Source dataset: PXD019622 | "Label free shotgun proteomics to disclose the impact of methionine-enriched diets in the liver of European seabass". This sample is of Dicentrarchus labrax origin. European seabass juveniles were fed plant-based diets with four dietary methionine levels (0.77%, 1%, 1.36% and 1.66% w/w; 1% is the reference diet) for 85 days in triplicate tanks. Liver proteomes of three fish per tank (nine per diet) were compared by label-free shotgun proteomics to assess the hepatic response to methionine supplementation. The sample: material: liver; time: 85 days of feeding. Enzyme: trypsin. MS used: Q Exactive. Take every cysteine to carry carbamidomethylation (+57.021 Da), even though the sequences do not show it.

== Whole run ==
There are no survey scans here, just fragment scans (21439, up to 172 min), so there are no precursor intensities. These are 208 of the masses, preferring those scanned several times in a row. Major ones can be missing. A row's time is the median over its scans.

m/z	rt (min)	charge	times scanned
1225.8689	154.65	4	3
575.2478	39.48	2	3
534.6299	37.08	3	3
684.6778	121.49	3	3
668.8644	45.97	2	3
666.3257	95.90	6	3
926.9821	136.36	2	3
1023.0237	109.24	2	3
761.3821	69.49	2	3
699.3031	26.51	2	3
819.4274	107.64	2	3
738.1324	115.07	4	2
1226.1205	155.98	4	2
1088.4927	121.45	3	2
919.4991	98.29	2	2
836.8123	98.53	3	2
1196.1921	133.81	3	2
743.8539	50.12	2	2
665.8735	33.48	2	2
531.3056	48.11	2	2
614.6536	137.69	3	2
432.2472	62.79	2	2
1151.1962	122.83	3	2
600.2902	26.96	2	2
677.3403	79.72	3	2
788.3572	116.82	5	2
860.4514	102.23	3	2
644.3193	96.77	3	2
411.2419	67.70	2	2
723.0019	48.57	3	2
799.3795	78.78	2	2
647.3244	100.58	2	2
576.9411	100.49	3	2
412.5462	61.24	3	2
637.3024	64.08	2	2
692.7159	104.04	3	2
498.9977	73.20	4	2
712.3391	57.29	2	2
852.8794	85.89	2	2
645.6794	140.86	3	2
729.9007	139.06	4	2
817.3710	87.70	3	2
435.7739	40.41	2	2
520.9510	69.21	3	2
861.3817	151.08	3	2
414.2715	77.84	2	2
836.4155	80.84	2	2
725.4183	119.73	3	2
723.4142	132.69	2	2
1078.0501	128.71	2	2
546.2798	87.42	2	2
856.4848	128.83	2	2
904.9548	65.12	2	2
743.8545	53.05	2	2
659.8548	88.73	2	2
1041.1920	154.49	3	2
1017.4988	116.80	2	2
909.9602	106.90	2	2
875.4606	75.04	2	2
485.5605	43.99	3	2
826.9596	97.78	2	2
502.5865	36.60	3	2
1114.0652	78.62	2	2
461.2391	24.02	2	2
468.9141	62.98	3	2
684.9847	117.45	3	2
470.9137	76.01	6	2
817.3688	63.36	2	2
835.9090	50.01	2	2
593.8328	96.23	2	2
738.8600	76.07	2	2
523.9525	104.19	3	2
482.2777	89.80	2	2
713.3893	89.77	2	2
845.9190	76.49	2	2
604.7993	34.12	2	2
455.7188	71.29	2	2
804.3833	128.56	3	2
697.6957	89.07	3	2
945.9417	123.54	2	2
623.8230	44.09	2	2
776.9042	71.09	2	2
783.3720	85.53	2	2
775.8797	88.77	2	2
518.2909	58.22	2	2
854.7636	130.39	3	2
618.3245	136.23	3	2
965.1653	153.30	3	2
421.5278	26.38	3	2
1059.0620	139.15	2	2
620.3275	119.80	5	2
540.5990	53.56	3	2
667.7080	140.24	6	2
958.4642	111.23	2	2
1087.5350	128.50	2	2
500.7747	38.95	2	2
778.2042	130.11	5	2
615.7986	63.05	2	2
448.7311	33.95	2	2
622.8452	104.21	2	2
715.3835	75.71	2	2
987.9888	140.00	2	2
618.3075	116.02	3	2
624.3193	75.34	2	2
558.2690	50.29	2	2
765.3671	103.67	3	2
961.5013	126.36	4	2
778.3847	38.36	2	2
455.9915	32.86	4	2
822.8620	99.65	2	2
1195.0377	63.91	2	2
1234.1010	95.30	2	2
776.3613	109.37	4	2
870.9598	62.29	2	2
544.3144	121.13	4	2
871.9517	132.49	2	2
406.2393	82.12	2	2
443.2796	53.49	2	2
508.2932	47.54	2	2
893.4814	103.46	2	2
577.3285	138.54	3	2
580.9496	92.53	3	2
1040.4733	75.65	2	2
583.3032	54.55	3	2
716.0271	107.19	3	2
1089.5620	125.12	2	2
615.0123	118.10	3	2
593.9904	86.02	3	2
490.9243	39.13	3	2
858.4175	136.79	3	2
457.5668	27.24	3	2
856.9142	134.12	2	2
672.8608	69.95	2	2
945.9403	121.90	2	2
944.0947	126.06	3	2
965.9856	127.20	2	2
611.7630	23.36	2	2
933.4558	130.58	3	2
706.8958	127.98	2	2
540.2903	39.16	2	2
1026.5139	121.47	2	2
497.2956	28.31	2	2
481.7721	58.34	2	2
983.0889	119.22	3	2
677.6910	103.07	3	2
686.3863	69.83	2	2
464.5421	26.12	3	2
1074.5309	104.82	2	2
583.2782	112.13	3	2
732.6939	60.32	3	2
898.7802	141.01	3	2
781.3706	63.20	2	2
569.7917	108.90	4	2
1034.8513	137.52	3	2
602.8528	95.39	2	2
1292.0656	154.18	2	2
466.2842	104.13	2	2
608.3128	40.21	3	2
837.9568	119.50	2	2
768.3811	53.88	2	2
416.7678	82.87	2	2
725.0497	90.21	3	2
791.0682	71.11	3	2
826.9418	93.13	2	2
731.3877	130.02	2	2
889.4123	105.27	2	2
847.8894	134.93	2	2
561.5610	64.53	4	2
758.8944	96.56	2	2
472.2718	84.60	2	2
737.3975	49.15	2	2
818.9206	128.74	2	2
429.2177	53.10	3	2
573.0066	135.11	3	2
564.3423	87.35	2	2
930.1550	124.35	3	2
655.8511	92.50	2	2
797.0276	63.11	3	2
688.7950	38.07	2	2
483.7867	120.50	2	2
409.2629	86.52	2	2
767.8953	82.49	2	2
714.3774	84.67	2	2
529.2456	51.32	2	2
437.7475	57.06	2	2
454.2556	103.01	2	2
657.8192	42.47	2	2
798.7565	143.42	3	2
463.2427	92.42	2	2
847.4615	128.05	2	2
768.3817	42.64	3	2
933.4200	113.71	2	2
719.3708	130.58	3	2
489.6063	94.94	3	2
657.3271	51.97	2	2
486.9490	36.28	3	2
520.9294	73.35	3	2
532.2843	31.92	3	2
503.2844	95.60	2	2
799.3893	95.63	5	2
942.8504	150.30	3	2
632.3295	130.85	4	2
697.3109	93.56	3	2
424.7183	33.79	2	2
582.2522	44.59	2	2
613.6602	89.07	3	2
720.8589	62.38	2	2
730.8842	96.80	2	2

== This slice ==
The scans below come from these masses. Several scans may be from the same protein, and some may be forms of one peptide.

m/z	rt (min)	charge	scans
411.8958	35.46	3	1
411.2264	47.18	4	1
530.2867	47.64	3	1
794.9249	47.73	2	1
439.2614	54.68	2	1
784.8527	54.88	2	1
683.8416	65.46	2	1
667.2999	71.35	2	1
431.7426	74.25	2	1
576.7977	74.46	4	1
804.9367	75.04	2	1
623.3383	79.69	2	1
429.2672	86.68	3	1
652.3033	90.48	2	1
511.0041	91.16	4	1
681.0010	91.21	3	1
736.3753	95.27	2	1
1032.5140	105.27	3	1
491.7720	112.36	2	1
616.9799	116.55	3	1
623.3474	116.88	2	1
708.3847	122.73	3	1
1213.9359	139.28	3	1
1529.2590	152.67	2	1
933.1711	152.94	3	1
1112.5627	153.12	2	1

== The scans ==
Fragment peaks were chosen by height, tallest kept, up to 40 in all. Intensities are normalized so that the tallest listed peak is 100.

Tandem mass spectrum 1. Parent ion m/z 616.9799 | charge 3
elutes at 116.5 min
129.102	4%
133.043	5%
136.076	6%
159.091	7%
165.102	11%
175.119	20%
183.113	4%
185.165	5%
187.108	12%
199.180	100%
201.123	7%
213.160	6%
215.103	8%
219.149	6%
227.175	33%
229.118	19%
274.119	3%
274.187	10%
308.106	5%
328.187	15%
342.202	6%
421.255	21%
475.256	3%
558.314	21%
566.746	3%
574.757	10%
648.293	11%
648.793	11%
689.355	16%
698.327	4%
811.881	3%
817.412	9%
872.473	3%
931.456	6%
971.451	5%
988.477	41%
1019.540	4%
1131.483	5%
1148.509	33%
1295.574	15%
Ions assigned:
175.12  y1 +R
274.19  y2 +V
421.26  y3 +F
558.31  y4 +H
689.36  y5 +M
817.41  y6 +Q
931.46  y7 +N
988.48  y8 +G
1148.51  y9 +C
574.76  y9^2
1295.57  y10 +F
648.29  y10^2
811.88  y13^2 +LDV
227.18  b2 +LI
971.45  y8-NH3
1131.48  y9-NH3
199.18  a2
187.11  internal DV-CO
201.12  internal LD-CO
215.10  internal DV
229.12  internal LD
308.11  internal FC
328.19  internal LDV
342.20  internal ILD
475.26  internal LDVF
133.04  Imm-C(cam)
648.79  y10^2 13C
Best candidate: LILDVFCGNQMHFVR (99%)

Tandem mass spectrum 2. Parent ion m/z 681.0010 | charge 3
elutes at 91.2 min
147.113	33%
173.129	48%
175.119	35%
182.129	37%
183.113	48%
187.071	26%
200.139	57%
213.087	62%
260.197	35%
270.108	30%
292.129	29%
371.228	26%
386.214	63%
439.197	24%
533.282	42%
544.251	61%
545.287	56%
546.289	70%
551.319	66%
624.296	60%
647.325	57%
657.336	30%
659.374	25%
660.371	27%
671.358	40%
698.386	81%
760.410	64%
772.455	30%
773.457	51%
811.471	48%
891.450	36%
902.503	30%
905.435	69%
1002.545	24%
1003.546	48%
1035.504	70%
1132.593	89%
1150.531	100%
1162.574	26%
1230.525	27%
Ions assigned:
147.11  y1 +K
260.20  y2 +L
551.32  y4 +YQ
698.39  y5 +F
811.47  y6 +L
544.25  b4
657.34  b5 +I
1230.53  b10
371.23  y3-NH3
439.20  internal FYQ
Best candidate: KDYHIEEGEELFYQLK (90%)

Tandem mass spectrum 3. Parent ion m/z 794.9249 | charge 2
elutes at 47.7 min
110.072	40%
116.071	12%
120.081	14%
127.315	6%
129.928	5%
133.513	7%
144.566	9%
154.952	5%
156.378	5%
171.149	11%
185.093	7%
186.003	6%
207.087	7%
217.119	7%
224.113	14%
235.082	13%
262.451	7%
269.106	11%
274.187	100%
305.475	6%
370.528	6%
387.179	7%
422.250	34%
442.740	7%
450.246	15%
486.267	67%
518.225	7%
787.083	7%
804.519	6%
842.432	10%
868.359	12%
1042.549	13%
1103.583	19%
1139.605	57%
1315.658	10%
Ions assigned:
274.19  y2 +VR
486.27  y4 +PD
842.43  y7 +LQD
1042.55  y9 +SL
1139.61  y10 +P
450.25  b4
1103.58  b10
1315.66  b12 +PD
171.15  a2
422.25  a4
185.09  internal PS
110.07  Imm-H
Best candidate: VVNHPSLLQDPDVR (90%)

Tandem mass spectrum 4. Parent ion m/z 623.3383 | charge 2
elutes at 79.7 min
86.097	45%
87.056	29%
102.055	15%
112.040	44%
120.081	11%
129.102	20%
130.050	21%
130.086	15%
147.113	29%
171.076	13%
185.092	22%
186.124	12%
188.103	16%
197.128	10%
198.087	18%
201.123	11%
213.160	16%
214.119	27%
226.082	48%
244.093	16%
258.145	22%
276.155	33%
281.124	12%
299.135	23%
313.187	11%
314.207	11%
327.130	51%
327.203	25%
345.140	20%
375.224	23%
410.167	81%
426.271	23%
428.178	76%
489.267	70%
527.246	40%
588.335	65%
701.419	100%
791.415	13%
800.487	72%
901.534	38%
Ions assigned:
147.11  y1 +K
276.16  y2 +E
375.22  y3 +V
489.27  y4 +N
588.34  y5 +V
701.42  y6 +L
800.49  y7 +V
901.53  y8 +T
130.05  b1 +(+42.01)-S
244.09  b2 +N
345.14  b3 +T
129.10  y1-H2O
130.09  y1-NH3
258.15  y2-H2O
226.08  b2-H2O
327.13  b3-H2O
428.18  b4-H2O
527.25  b5-H2O
102.06  a1
186.12  internal VN-CO
201.12  internal TV
213.16  internal VL
214.12  internal VN
313.19  internal VNV
314.21  internal TVL
327.20  internal LVN
426.27  internal VLVN
86.10  Imm-L/I
87.06  Imm-N
Best candidate: (+42.01)-SNTTVLVNVEK (99%)

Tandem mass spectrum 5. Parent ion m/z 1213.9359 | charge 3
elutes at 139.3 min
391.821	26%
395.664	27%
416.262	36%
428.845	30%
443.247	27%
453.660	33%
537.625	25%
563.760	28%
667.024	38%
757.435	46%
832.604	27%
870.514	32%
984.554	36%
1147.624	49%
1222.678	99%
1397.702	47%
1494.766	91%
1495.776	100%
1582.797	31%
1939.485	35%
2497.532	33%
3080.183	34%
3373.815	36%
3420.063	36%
Ions assigned:
416.26  y4
757.44  y7 +NQV
870.51  y8 +I
984.55  y9 +N
1147.62  y10 +Y
1397.70  y12 +SY
1494.77  y13 +P
1495.78  y13 13C
Best candidate: VSQTPVATASGPNFSLADLDSSPSYYNINQVALGR (60%)

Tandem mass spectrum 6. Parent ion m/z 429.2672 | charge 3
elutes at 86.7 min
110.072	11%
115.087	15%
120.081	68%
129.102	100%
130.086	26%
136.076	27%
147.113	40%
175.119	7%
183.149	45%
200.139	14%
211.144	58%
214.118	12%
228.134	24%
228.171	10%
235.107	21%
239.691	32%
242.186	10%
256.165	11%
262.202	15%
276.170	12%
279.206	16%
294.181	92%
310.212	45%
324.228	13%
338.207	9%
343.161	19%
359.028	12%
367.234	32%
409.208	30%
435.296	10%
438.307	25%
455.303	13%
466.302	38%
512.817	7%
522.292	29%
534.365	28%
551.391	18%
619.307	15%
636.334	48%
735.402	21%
Ions assigned:
147.11  y1 +K
294.18  y2 +F
409.21  y3 +D
522.29  y4 +L
636.33  y5 +N
735.40  y6 +V
242.19  b2 +LK
551.39  b5 +PLV
129.10  y1-H2O
130.09  y1-NH3
276.17  y2-H2O
619.31  y5-NH3
435.30  b4-NH3
534.37  b5-NH3
183.15  internal PL-CO
200.14  internal NL-CO
211.14  internal PL
214.12  internal VN
228.13  internal NL
310.21  internal PLV
343.16  internal NLD
438.31  internal KPLV
120.08  Imm-F
Best candidate: LKPLVVNLDFK (99%)

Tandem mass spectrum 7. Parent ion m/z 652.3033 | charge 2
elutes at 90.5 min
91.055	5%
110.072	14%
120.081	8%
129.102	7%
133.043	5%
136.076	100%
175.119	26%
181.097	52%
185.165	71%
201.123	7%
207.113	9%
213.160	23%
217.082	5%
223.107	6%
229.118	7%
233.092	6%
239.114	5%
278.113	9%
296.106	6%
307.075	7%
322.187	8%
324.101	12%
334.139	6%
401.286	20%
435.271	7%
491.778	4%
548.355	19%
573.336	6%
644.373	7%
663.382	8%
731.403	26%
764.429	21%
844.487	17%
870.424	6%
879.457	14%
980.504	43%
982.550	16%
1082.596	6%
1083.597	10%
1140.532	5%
Ions assigned:
175.12  y1 +R
322.19  y2 +F
435.27  y3 +L
548.36  y4 +L
663.38  y5 +D
764.43  y6 +T
879.46  y7 +D
980.50  y8 +T
1140.53  y9 +C
324.10  b2 +YC
296.11  a2
201.12  internal DL-CO
217.08  internal TD
229.12  internal DL
120.08  Imm-F
133.04  Imm-C(cam)
136.08  Imm-Y
Best candidate: YCTDTDLLFR (99%)
Apparently also in the isolation window: IVESYNYTHLSAGDLLR, 3+, precursor 651.00. Ions: b2 213.16, y3 401.29, y5 573.34, y6 644.37, y7 731.40, y8 844.49, y10 1082.60

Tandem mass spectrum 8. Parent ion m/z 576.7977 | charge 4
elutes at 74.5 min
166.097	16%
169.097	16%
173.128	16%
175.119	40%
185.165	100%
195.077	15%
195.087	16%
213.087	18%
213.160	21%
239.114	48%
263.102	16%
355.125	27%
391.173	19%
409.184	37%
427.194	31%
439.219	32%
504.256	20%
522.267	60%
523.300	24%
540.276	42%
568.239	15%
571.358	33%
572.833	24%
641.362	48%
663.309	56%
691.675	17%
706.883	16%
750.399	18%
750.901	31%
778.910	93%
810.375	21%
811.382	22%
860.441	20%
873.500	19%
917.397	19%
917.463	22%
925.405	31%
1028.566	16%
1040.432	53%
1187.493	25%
Ions assigned:
175.12  y1 +R
571.36  y5
523.30  y9^2
572.83  y10^2 +V
641.36  y11^2 +H
706.88  y12^2 +M
750.40  y13^2 +S
778.91  y14^2 +G
860.44  y15^2 +Y
917.46  y16^2 +N
213.16  b2 +VL
1028.57  y9-NH3
185.17  a2
750.90  y13^2 13C
Best candidate: VLQENYGSMHVNFGRPLSVR via the M+1 peak (98%)

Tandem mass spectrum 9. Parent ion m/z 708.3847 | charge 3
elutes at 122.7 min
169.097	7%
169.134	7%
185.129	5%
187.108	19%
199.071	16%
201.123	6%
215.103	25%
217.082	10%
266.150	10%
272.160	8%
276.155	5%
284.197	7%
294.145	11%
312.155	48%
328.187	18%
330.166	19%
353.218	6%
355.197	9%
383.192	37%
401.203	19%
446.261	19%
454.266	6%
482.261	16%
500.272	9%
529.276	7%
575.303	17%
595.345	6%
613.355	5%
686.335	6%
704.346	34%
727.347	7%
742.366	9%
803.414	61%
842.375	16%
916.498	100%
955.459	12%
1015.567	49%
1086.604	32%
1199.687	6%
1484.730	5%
Ions assigned: nothing assigned
Best candidate: none found

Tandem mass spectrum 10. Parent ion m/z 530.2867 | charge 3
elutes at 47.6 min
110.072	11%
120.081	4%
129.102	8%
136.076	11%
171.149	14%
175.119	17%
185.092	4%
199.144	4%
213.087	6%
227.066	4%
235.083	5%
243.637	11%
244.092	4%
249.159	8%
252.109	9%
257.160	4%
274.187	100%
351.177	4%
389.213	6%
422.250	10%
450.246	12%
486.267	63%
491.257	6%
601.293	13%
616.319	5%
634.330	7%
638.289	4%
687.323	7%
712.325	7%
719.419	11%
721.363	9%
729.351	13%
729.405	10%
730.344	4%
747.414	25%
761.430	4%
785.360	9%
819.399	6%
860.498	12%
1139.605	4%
Same neutral mass as scan 3, in a different charge state and at about the same time. Shared peaks include that scan's b4, y2, y4 and y10.
Ions assigned:
175.12  y1 +R
274.19  y2 +V
389.21  y3 +D
486.27  y4 +P
243.64  y4^2
601.29  y5 +D
729.35  y6 +Q
1139.61  y10
199.14  b2 +VV
450.25  b4 +NH
634.33  b6 +PS
747.41  b7 +L
860.50  b8 +L
257.16  y2-NH3
712.33  y6-NH3
616.32  b6-H2O
729.41  b7-H2O
171.15  a2
422.25  a4
719.42  a7
185.09  internal PS
213.09  internal DP
244.09  internal QD
252.11  internal NH
351.18  internal VNH
110.07  Imm-H
Best candidate: VVNHPSLLQDPDVR (99%)

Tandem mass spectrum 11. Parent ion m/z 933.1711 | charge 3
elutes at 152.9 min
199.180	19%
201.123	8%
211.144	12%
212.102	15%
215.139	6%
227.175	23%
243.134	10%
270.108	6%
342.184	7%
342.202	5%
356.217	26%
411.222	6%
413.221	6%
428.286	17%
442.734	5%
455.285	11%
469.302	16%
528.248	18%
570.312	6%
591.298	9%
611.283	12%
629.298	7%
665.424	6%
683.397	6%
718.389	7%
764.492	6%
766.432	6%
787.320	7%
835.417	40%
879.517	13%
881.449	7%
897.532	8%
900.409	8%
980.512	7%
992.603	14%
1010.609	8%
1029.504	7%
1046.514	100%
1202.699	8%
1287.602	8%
Ions assigned:
591.30  y5
835.42  y7 +PF
1046.51  y9 +PN
227.18  b2 +LI
356.22  b3 +E
469.30  b4 +L
683.40  b6 +VD
897.53  b8 +IT
1010.61  b9 +L
879.52  b8-H2O
992.60  b9-H2O
199.18  a2
211.14  internal LP
212.10  internal PN
215.14  internal IT
243.13  internal IE
342.18  internal PLM
342.20  internal ELV
413.22  internal PLMA
455.29  internal IELV
528.25  internal PLMAD
629.30  internal PLMADT
Best candidate: LIELVDITLPLMADTLPNPFSDEIK (90%)

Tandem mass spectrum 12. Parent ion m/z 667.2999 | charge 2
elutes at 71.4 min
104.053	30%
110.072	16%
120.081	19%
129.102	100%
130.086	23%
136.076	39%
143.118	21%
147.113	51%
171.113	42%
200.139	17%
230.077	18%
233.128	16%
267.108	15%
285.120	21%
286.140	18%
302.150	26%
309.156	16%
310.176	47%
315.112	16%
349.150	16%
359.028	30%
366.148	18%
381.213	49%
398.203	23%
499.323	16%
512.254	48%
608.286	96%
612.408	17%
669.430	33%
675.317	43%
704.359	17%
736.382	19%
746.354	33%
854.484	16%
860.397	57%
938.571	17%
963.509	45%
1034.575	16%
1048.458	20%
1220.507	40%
Ions assigned:
147.11  y1 +K
310.18  y2 +Y
381.21  y3 +A
512.25  y4 +M
675.32  y5 +Y
746.35  y6 +A
860.40  y7 +N
1048.46  y9 +GM
1220.51  y11 +GD
171.11  b2 +IG
286.14  b3 +D
129.10  y1-H2O
130.09  y1-NH3
143.12  a2
230.08  internal GDG
349.15  internal NAY
366.15  internal AYM
104.05  Imm-M
136.08  Imm-Y
Best candidate: IGDGMNAYMAYK (99%)

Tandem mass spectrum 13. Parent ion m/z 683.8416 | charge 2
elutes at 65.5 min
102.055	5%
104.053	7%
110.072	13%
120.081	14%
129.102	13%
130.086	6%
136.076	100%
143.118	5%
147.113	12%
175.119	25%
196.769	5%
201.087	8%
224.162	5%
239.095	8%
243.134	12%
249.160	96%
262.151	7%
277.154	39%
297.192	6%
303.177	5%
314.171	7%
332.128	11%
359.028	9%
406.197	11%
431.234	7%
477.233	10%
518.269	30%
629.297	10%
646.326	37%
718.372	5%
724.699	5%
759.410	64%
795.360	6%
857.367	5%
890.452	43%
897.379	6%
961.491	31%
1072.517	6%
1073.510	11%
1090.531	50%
Ions assigned:
175.12  y1 +R
303.18  y2 +Q
431.23  y3 +Q
518.27  y4 +S
646.33  y5 +Q
759.41  y6 +L
890.45  y7 +M
961.49  y8 +A
1090.53  y9 +E
277.15  b2 +YL
406.20  b3 +E
477.23  b4 +A
629.30  y5-NH3
1072.52  y9-H2O
1073.51  y9-NH3
249.16  a2
201.09  internal EA
243.13  internal LE
314.17  internal LEA
332.13  internal EAM
102.06  Imm-E
104.05  Imm-M
136.08  Imm-Y
Best candidate: YLEAMLQSQQR (99%)

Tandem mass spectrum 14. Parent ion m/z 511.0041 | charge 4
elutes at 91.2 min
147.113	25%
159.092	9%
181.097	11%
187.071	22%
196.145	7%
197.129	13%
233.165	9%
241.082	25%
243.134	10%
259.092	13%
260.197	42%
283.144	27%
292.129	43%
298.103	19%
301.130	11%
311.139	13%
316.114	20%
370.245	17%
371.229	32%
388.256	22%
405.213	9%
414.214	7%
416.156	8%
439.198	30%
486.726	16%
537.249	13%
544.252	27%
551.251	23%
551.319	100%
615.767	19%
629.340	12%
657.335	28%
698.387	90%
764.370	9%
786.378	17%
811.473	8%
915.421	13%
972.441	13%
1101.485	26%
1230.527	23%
Same neutral mass as scan 2, at another charge and at about the same time. The peaks in common include scan 2's b4, b5, b10, y1, y2, y4, y5 and y6.
Ions assigned:
147.11  y1 +K
260.20  y2 +L
388.26  y3 +Q
551.32  y4 +Y
698.39  y5 +F
811.47  y6 +L
544.25  b4
657.34  b5 +I
786.38  b6 +E
915.42  b7 +E
972.44  b8 +G
486.73  b8^2
1101.49  b9 +E
551.25  b9^2
1230.53  b10 +E
615.77  b10^2
370.25  y3-H2O
371.23  y3-NH3
629.34  a5
187.07  internal EG
241.08  internal EE-H2O
243.13  internal IE
259.09  internal EE
283.14  internal FY-CO
292.13  internal YQ
298.10  internal EEG-H2O
301.13  internal YH
311.14  internal FY
316.11  internal EEG
405.21  internal YQL
414.21  internal YHI
416.16  internal DYH
439.20  internal FYQ
Best candidate: KDYHIEEGEELFYQLK (99%)

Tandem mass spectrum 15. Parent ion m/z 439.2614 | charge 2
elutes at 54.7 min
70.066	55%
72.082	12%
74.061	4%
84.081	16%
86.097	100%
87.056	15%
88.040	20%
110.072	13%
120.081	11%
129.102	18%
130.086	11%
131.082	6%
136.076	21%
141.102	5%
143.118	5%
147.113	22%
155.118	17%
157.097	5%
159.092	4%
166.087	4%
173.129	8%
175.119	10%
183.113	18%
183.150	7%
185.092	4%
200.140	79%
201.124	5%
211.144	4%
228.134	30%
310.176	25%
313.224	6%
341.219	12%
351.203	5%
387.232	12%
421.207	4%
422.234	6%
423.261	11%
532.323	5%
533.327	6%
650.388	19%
Ions assigned:
147.11  y1 +K
310.18  y2 +Y
423.26  y3 +I
650.39  y6 +GGI
228.13  b2 +NL
129.10  y1-H2O
130.09  y1-NH3
87.06  a1
200.14  a2
341.22  internal LGGI
84.08  Imm-K-NH3
86.10  Imm-L/I
136.08  Imm-Y
Best candidate: NLGGIIYK (98%)

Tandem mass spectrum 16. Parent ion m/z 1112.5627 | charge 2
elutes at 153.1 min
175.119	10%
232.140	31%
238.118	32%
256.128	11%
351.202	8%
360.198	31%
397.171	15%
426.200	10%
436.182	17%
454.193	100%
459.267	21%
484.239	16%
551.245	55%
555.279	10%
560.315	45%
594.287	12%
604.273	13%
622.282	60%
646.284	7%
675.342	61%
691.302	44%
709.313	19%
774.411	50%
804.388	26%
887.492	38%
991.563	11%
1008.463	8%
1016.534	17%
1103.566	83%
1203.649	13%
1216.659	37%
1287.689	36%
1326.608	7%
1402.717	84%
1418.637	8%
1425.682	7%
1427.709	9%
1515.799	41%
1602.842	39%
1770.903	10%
Ions assigned: nothing assigned
Best candidate: no peptide assigned

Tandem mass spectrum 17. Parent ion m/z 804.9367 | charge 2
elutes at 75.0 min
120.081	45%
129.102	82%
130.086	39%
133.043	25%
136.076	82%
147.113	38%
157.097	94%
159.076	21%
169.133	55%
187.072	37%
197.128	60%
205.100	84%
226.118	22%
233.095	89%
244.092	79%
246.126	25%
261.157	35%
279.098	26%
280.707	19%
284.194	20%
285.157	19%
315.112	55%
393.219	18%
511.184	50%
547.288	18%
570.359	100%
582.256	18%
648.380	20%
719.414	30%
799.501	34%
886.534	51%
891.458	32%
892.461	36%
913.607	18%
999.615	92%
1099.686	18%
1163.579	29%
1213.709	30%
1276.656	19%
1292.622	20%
Ions assigned:
147.11  y1 +K
261.16  y2 +N
570.36  y5 +PVL
799.50  y7 +TK
886.53  y8 +S
999.62  y9 +L
1213.71  y11 +DV
233.10  b2 +TM
511.18  b4 +YD
129.10  y1-H2O
130.09  y1-NH3
205.10  a2
169.13  internal PV-CO
197.13  internal PV
279.10  internal YD
136.08  Imm-Y
Best candidate: TMYDVLSTKPVLNK (99%)

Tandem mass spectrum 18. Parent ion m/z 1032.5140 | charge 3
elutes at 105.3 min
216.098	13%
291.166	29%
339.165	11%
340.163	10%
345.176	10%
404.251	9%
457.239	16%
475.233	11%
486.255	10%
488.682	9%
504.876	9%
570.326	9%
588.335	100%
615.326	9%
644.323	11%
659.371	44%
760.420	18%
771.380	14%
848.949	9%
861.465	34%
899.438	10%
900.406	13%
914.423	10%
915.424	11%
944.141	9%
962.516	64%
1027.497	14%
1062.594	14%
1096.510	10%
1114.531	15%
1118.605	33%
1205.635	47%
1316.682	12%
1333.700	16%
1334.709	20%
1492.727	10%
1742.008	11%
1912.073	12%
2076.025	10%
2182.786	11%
Ions assigned:
291.17  y3 +SGK
404.25  y4 +L
588.34  y6 +PS
659.37  y7 +A
760.42  y8 +T
861.47  y9 +T
962.52  y10 +T
1118.61  y12 +GV
1205.64  y13 +S
1333.70  y14 +Q
457.24  b5
771.38  b7 +WQ
899.44  b8 +Q
1027.50  b9 +Q
1114.53  b10 +S
570.33  y6-H2O
1096.51  b10-H2O
216.10  internal SQ
345.18  internal SGVT
1334.71  y14 13C
Best candidate: AAVSQWQQQSYLDSGIQSGVTTTAPSLSGK (99%)

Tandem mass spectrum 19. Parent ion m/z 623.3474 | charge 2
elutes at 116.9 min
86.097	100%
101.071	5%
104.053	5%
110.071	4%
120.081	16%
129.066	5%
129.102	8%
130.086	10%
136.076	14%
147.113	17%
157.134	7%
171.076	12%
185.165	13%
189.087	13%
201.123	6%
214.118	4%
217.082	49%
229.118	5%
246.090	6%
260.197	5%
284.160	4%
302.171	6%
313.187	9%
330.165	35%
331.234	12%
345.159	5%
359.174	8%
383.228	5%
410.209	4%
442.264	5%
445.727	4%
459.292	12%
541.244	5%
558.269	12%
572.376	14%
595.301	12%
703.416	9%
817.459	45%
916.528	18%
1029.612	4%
Ions assigned:
147.11  y1 +K
260.20  y2 +I
331.23  y3 +A
459.29  y4 +Q
572.38  y5 +I
703.42  y6 +M
817.46  y7 +N
916.53  y8 +V
1029.61  y9 +L
217.08  b2 +TD
330.17  b3 +L
129.10  y1-H2O
130.09  y1-NH3
442.26  y4-NH3
189.09  a2
302.17  a3
201.12  internal DL-CO
214.12  internal VN
229.12  internal DL
246.09  internal NM
313.19  internal IQA
345.16  internal VNM
359.17  internal NMI
86.10  Imm-L/I
101.07  Imm-Q
104.05  Imm-M
Best candidate: TDLVNMIQAIK (99%)

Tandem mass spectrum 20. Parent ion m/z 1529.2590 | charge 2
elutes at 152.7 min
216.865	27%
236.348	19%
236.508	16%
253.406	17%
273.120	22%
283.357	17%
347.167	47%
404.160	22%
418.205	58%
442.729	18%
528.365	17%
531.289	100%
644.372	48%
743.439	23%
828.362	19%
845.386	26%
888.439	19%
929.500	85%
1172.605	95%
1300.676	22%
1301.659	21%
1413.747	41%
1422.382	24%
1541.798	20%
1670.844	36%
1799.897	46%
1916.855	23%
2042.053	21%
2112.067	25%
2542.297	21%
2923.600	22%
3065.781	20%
Ions assigned: nothing assigned
Best candidate: no confident match

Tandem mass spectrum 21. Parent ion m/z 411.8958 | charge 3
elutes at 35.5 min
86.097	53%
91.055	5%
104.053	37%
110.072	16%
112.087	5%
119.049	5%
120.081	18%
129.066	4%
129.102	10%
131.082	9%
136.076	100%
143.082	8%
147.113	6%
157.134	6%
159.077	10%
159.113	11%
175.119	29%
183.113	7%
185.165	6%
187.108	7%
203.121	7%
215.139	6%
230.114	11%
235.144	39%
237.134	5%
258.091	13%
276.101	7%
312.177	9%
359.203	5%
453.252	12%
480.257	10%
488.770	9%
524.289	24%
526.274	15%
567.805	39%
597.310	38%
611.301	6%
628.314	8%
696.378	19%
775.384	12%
Ions assigned:
175.12  y1 +R
453.25  y7^2
488.77  y8^2 +A
524.29  y9^2 +A
567.81  y10^2 +S
187.11  b2 +VS
628.31  y5-NH3
775.38  y6-NH3
480.26  y8-NH3^2
159.11  a2
230.11  internal SAA
86.10  Imm-L/I
112.09  Imm-R-NH3
120.08  Imm-F
Best candidate: VSAALFAENRR (99%)

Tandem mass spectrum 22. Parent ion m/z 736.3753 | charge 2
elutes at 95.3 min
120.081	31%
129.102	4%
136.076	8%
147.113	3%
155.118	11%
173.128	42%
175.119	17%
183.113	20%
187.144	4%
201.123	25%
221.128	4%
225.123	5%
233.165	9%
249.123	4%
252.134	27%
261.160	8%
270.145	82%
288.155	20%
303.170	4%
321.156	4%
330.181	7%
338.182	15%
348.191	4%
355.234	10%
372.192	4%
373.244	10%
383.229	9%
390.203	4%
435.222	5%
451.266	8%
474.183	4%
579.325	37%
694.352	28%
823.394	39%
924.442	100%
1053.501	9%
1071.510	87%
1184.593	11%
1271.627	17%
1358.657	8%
Ions assigned:
175.12  y1 +R
338.18  y2 +Y
451.27  y3 +I
579.33  y4 +Q
694.35  y5 +D
823.39  y6 +E
924.44  y7 +T
1071.51  y8 +F
1184.59  y9 +L
1271.63  y10 +S
1358.66  y11 +S
201.12  b2 +LS
288.16  b3 +S
321.16  y2-NH3
1053.50  y8-H2O
183.11  b2-H2O
270.15  b3-H2O
383.23  b4-H2O
173.13  a2
221.13  internal FT-CO
233.17  internal LF-CO
249.12  internal FT
261.16  internal LF
330.18  internal SLF-H2O
348.19  internal SLF
435.22  internal SSLF
474.18  internal TEDQ
120.08  Imm-F
136.08  Imm-Y
Best candidate: LSSLFTEDQIYR (99%)

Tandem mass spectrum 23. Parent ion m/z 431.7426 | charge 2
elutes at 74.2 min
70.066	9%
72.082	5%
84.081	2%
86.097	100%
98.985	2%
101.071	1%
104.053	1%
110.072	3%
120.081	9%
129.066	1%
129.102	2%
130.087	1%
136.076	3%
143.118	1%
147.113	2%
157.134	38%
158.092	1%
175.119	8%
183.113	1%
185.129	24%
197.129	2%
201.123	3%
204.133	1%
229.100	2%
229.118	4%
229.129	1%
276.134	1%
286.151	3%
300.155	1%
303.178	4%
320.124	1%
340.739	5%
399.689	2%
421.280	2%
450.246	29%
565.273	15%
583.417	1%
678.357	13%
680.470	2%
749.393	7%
Ions assigned:
175.12  y1 +R
303.18  y3 +GA
450.25  y4 +F
565.27  y5 +D
678.36  y6 +L
749.39  y7 +A
185.13  b2 +LA
158.09  y1-NH3
229.13  y2-NH3
286.15  y3-NH3
157.13  a2
101.07  internal GA-CO
129.07  internal GA
201.12  internal LD-CO
229.12  internal LD
276.13  internal FGA
300.16  internal ALD
320.12  internal DFG
86.10  Imm-L/I
120.08  Imm-F
Best candidate: LALDFGAR (99%)

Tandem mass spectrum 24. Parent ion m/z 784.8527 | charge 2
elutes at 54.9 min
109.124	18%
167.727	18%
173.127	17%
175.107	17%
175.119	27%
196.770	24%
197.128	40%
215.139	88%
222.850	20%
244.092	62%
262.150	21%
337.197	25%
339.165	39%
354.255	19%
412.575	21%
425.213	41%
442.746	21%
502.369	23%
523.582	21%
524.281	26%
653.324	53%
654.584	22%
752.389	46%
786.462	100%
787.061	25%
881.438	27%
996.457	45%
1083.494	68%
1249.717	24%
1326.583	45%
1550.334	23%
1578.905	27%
Ions assigned:
175.12  y1 +R
262.15  y2 +S
425.21  y3 +Y
524.28  y4 +V
653.32  y5 +E
752.39  y6 +V
881.44  y7 +E
996.46  y8 +D
1083.49  y9 +S
1326.58  y11 +NE
339.17  b3-H2O
215.14  a2
244.09  internal NE
Best candidate: EINESDEVEVYSR (90%)

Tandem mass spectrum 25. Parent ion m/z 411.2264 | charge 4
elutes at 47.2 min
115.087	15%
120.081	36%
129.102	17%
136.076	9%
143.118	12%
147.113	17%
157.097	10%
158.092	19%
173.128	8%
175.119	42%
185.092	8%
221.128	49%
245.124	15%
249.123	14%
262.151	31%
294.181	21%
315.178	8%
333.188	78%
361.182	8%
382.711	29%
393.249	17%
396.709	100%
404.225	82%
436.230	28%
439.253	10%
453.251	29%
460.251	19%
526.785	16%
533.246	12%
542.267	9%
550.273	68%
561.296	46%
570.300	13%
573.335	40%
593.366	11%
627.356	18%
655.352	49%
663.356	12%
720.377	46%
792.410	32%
Ions assigned:
175.12  y1 +R
262.15  y2 +S
333.19  y3 +A
404.23  y4 +A
542.27  b5
655.35  b6 +I
792.41  b7 +H
396.71  b7^2
453.25  b8^2 +I
526.79  b9^2 +F
570.30  b10^2 +S
158.09  y1-NH3
245.12  y2-NH3
315.18  y3-H2O
561.30  b10-H2O^2
627.36  a6
436.23  internal QGIH
120.08  Imm-F
Best candidate: AREQGIHIFSVAASR (99%)

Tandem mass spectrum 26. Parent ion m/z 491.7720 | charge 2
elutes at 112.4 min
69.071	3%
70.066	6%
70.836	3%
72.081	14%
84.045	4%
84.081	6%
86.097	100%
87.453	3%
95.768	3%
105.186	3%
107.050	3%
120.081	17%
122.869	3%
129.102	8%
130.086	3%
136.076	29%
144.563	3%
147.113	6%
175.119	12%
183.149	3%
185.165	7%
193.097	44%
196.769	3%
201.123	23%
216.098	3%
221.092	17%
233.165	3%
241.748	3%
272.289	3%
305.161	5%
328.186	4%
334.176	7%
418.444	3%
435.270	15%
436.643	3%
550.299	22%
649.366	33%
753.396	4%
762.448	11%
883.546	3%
Ions assigned:
175.12  y1 +R
435.27  y3 +LF
550.30  y4 +D
649.37  y5 +V
762.45  y6 +I
221.09  b2 +GY
334.18  b3 +I
305.16  y2-NH3
193.10  a2
328.19  internal IVD
72.08  Imm-V
86.10  Imm-L/I
120.08  Imm-F
136.08  Imm-Y
Best candidate: GYIVDLFR (99%)

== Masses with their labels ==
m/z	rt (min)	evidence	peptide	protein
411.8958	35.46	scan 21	VSAALFAENRR	Xaa-Pro dipeptidase (A0A8P4GGI4)
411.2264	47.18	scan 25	AREQGIHIFSVAASR	Collagen alpha-2(VI) chain (A0A8C4HKA0)
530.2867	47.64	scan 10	VVNHPSLLQDPDVR	snx1a
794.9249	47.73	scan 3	VVNHPSLLQDPDVR	snx1a
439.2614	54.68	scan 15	NLGGIIYK	Collagen alpha-2(VI) chain (A0A8C4HKA0)
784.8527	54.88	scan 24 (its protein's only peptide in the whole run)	EINESDEVEVYSR	aff2 (rests on one peptide)
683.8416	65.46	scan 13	YLEAMLQSQQR	a variant or close relative of snx1a
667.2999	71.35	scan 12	IGDGMNAYMAYK	snx1a
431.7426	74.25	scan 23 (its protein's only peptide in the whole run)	LALDFGAR	gnpat2 (rests on one peptide)
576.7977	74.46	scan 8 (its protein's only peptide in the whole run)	VLQENYGSMHVNFGRPLSVR via the M+1 peak	gnpat2 (rests on one peptide)
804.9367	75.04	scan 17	TMYDVLSTKPVLNK	asah1b
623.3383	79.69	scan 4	(+42.01)-SNTTVLVNVEK	HAAO
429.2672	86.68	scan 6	LKPLVVNLDFK	asah1b
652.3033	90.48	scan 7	YCTDTDLLFR	Xaa-Pro dipeptidase (A0A8P4GGI4)
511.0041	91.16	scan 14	KDYHIEEGEELFYQLK	HAAO
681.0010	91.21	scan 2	KDYHIEEGEELFYQLK	HAAO
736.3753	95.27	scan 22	LSSLFTEDQIYR	Glucose-6-phosphate 1-dehydrogenase (A0A8C4I9B1)
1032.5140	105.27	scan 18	AAVSQWQQQSYLDSGIQSGVTTTAPSLSGK	Catenin beta-1 (A0A8C4HXS3)
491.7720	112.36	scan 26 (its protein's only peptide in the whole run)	GYIVDLFR	erap1b (rests on one peptide)
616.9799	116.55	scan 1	LILDVFCGNQMHFVR	Glucose-6-phosphate 1-dehydrogenase (A0A8C4I9B1)
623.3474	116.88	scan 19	TDLVNMIQAIK	asah1b
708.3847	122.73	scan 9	no label	-
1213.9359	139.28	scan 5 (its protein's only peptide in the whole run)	VSQTPVATASGPNFSLADLDSSPSYYNINQVALGR (uncertain)	Nuclear factor 1 (A0A8C4EBQ5), if the peptide is right (rests on one peptide)
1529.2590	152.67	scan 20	no label	-
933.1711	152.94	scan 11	LIELVDITLPLMADTLPNPFSDEIK	asah1b
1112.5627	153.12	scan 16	no label	-

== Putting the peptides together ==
- Scans 1 and 22: 2 peptides of Glucose-6-phosphate 1-dehydrogenase (A0A8C4I9B1). These scans cover residues 191-202 and 444-458 of its 519 residues.
- Scans 2, 4 and 14: 2 peptides of 3-hydroxyanthranilate 3,4-dioxygenase (HAAO, A0A8C4GEC1). These scans cover residues 2-12 and 47-62 of its 287 residues.
- Scans 3, 10, 12 and 13: 3 peptides of Sorting nexin-1 (snx1a, A0A8C4IS51) or of its close relatives.
- Scans 6, 11, 17 and 19: 4 peptides of Acid ceramidase (asah1b, A0A8C4IGN0). These scans cover residues 68-78, 90-114, 179-189 and 350-363 of its 392 residues.
- Scans 7 and 21: 2 peptides of Xaa-Pro dipeptidase (A0A8P4GGI4). These scans cover residues 19-29 and 58-67 of its 419 residues.
- Scans 8 and 23: 2 peptides of Glyceronephosphate O-acyltransferase 2 (gnpat2, A0A8P4GG48). These scans cover residues 300-319 and 405-412 of its 678 residues.
- Scans 15 and 25: 2 peptides of Collagen alpha-2(VI) chain (LOC127365708, A0A8C4HKA0). These scans cover residues 133-140 and 193-207 of its 1034 residues.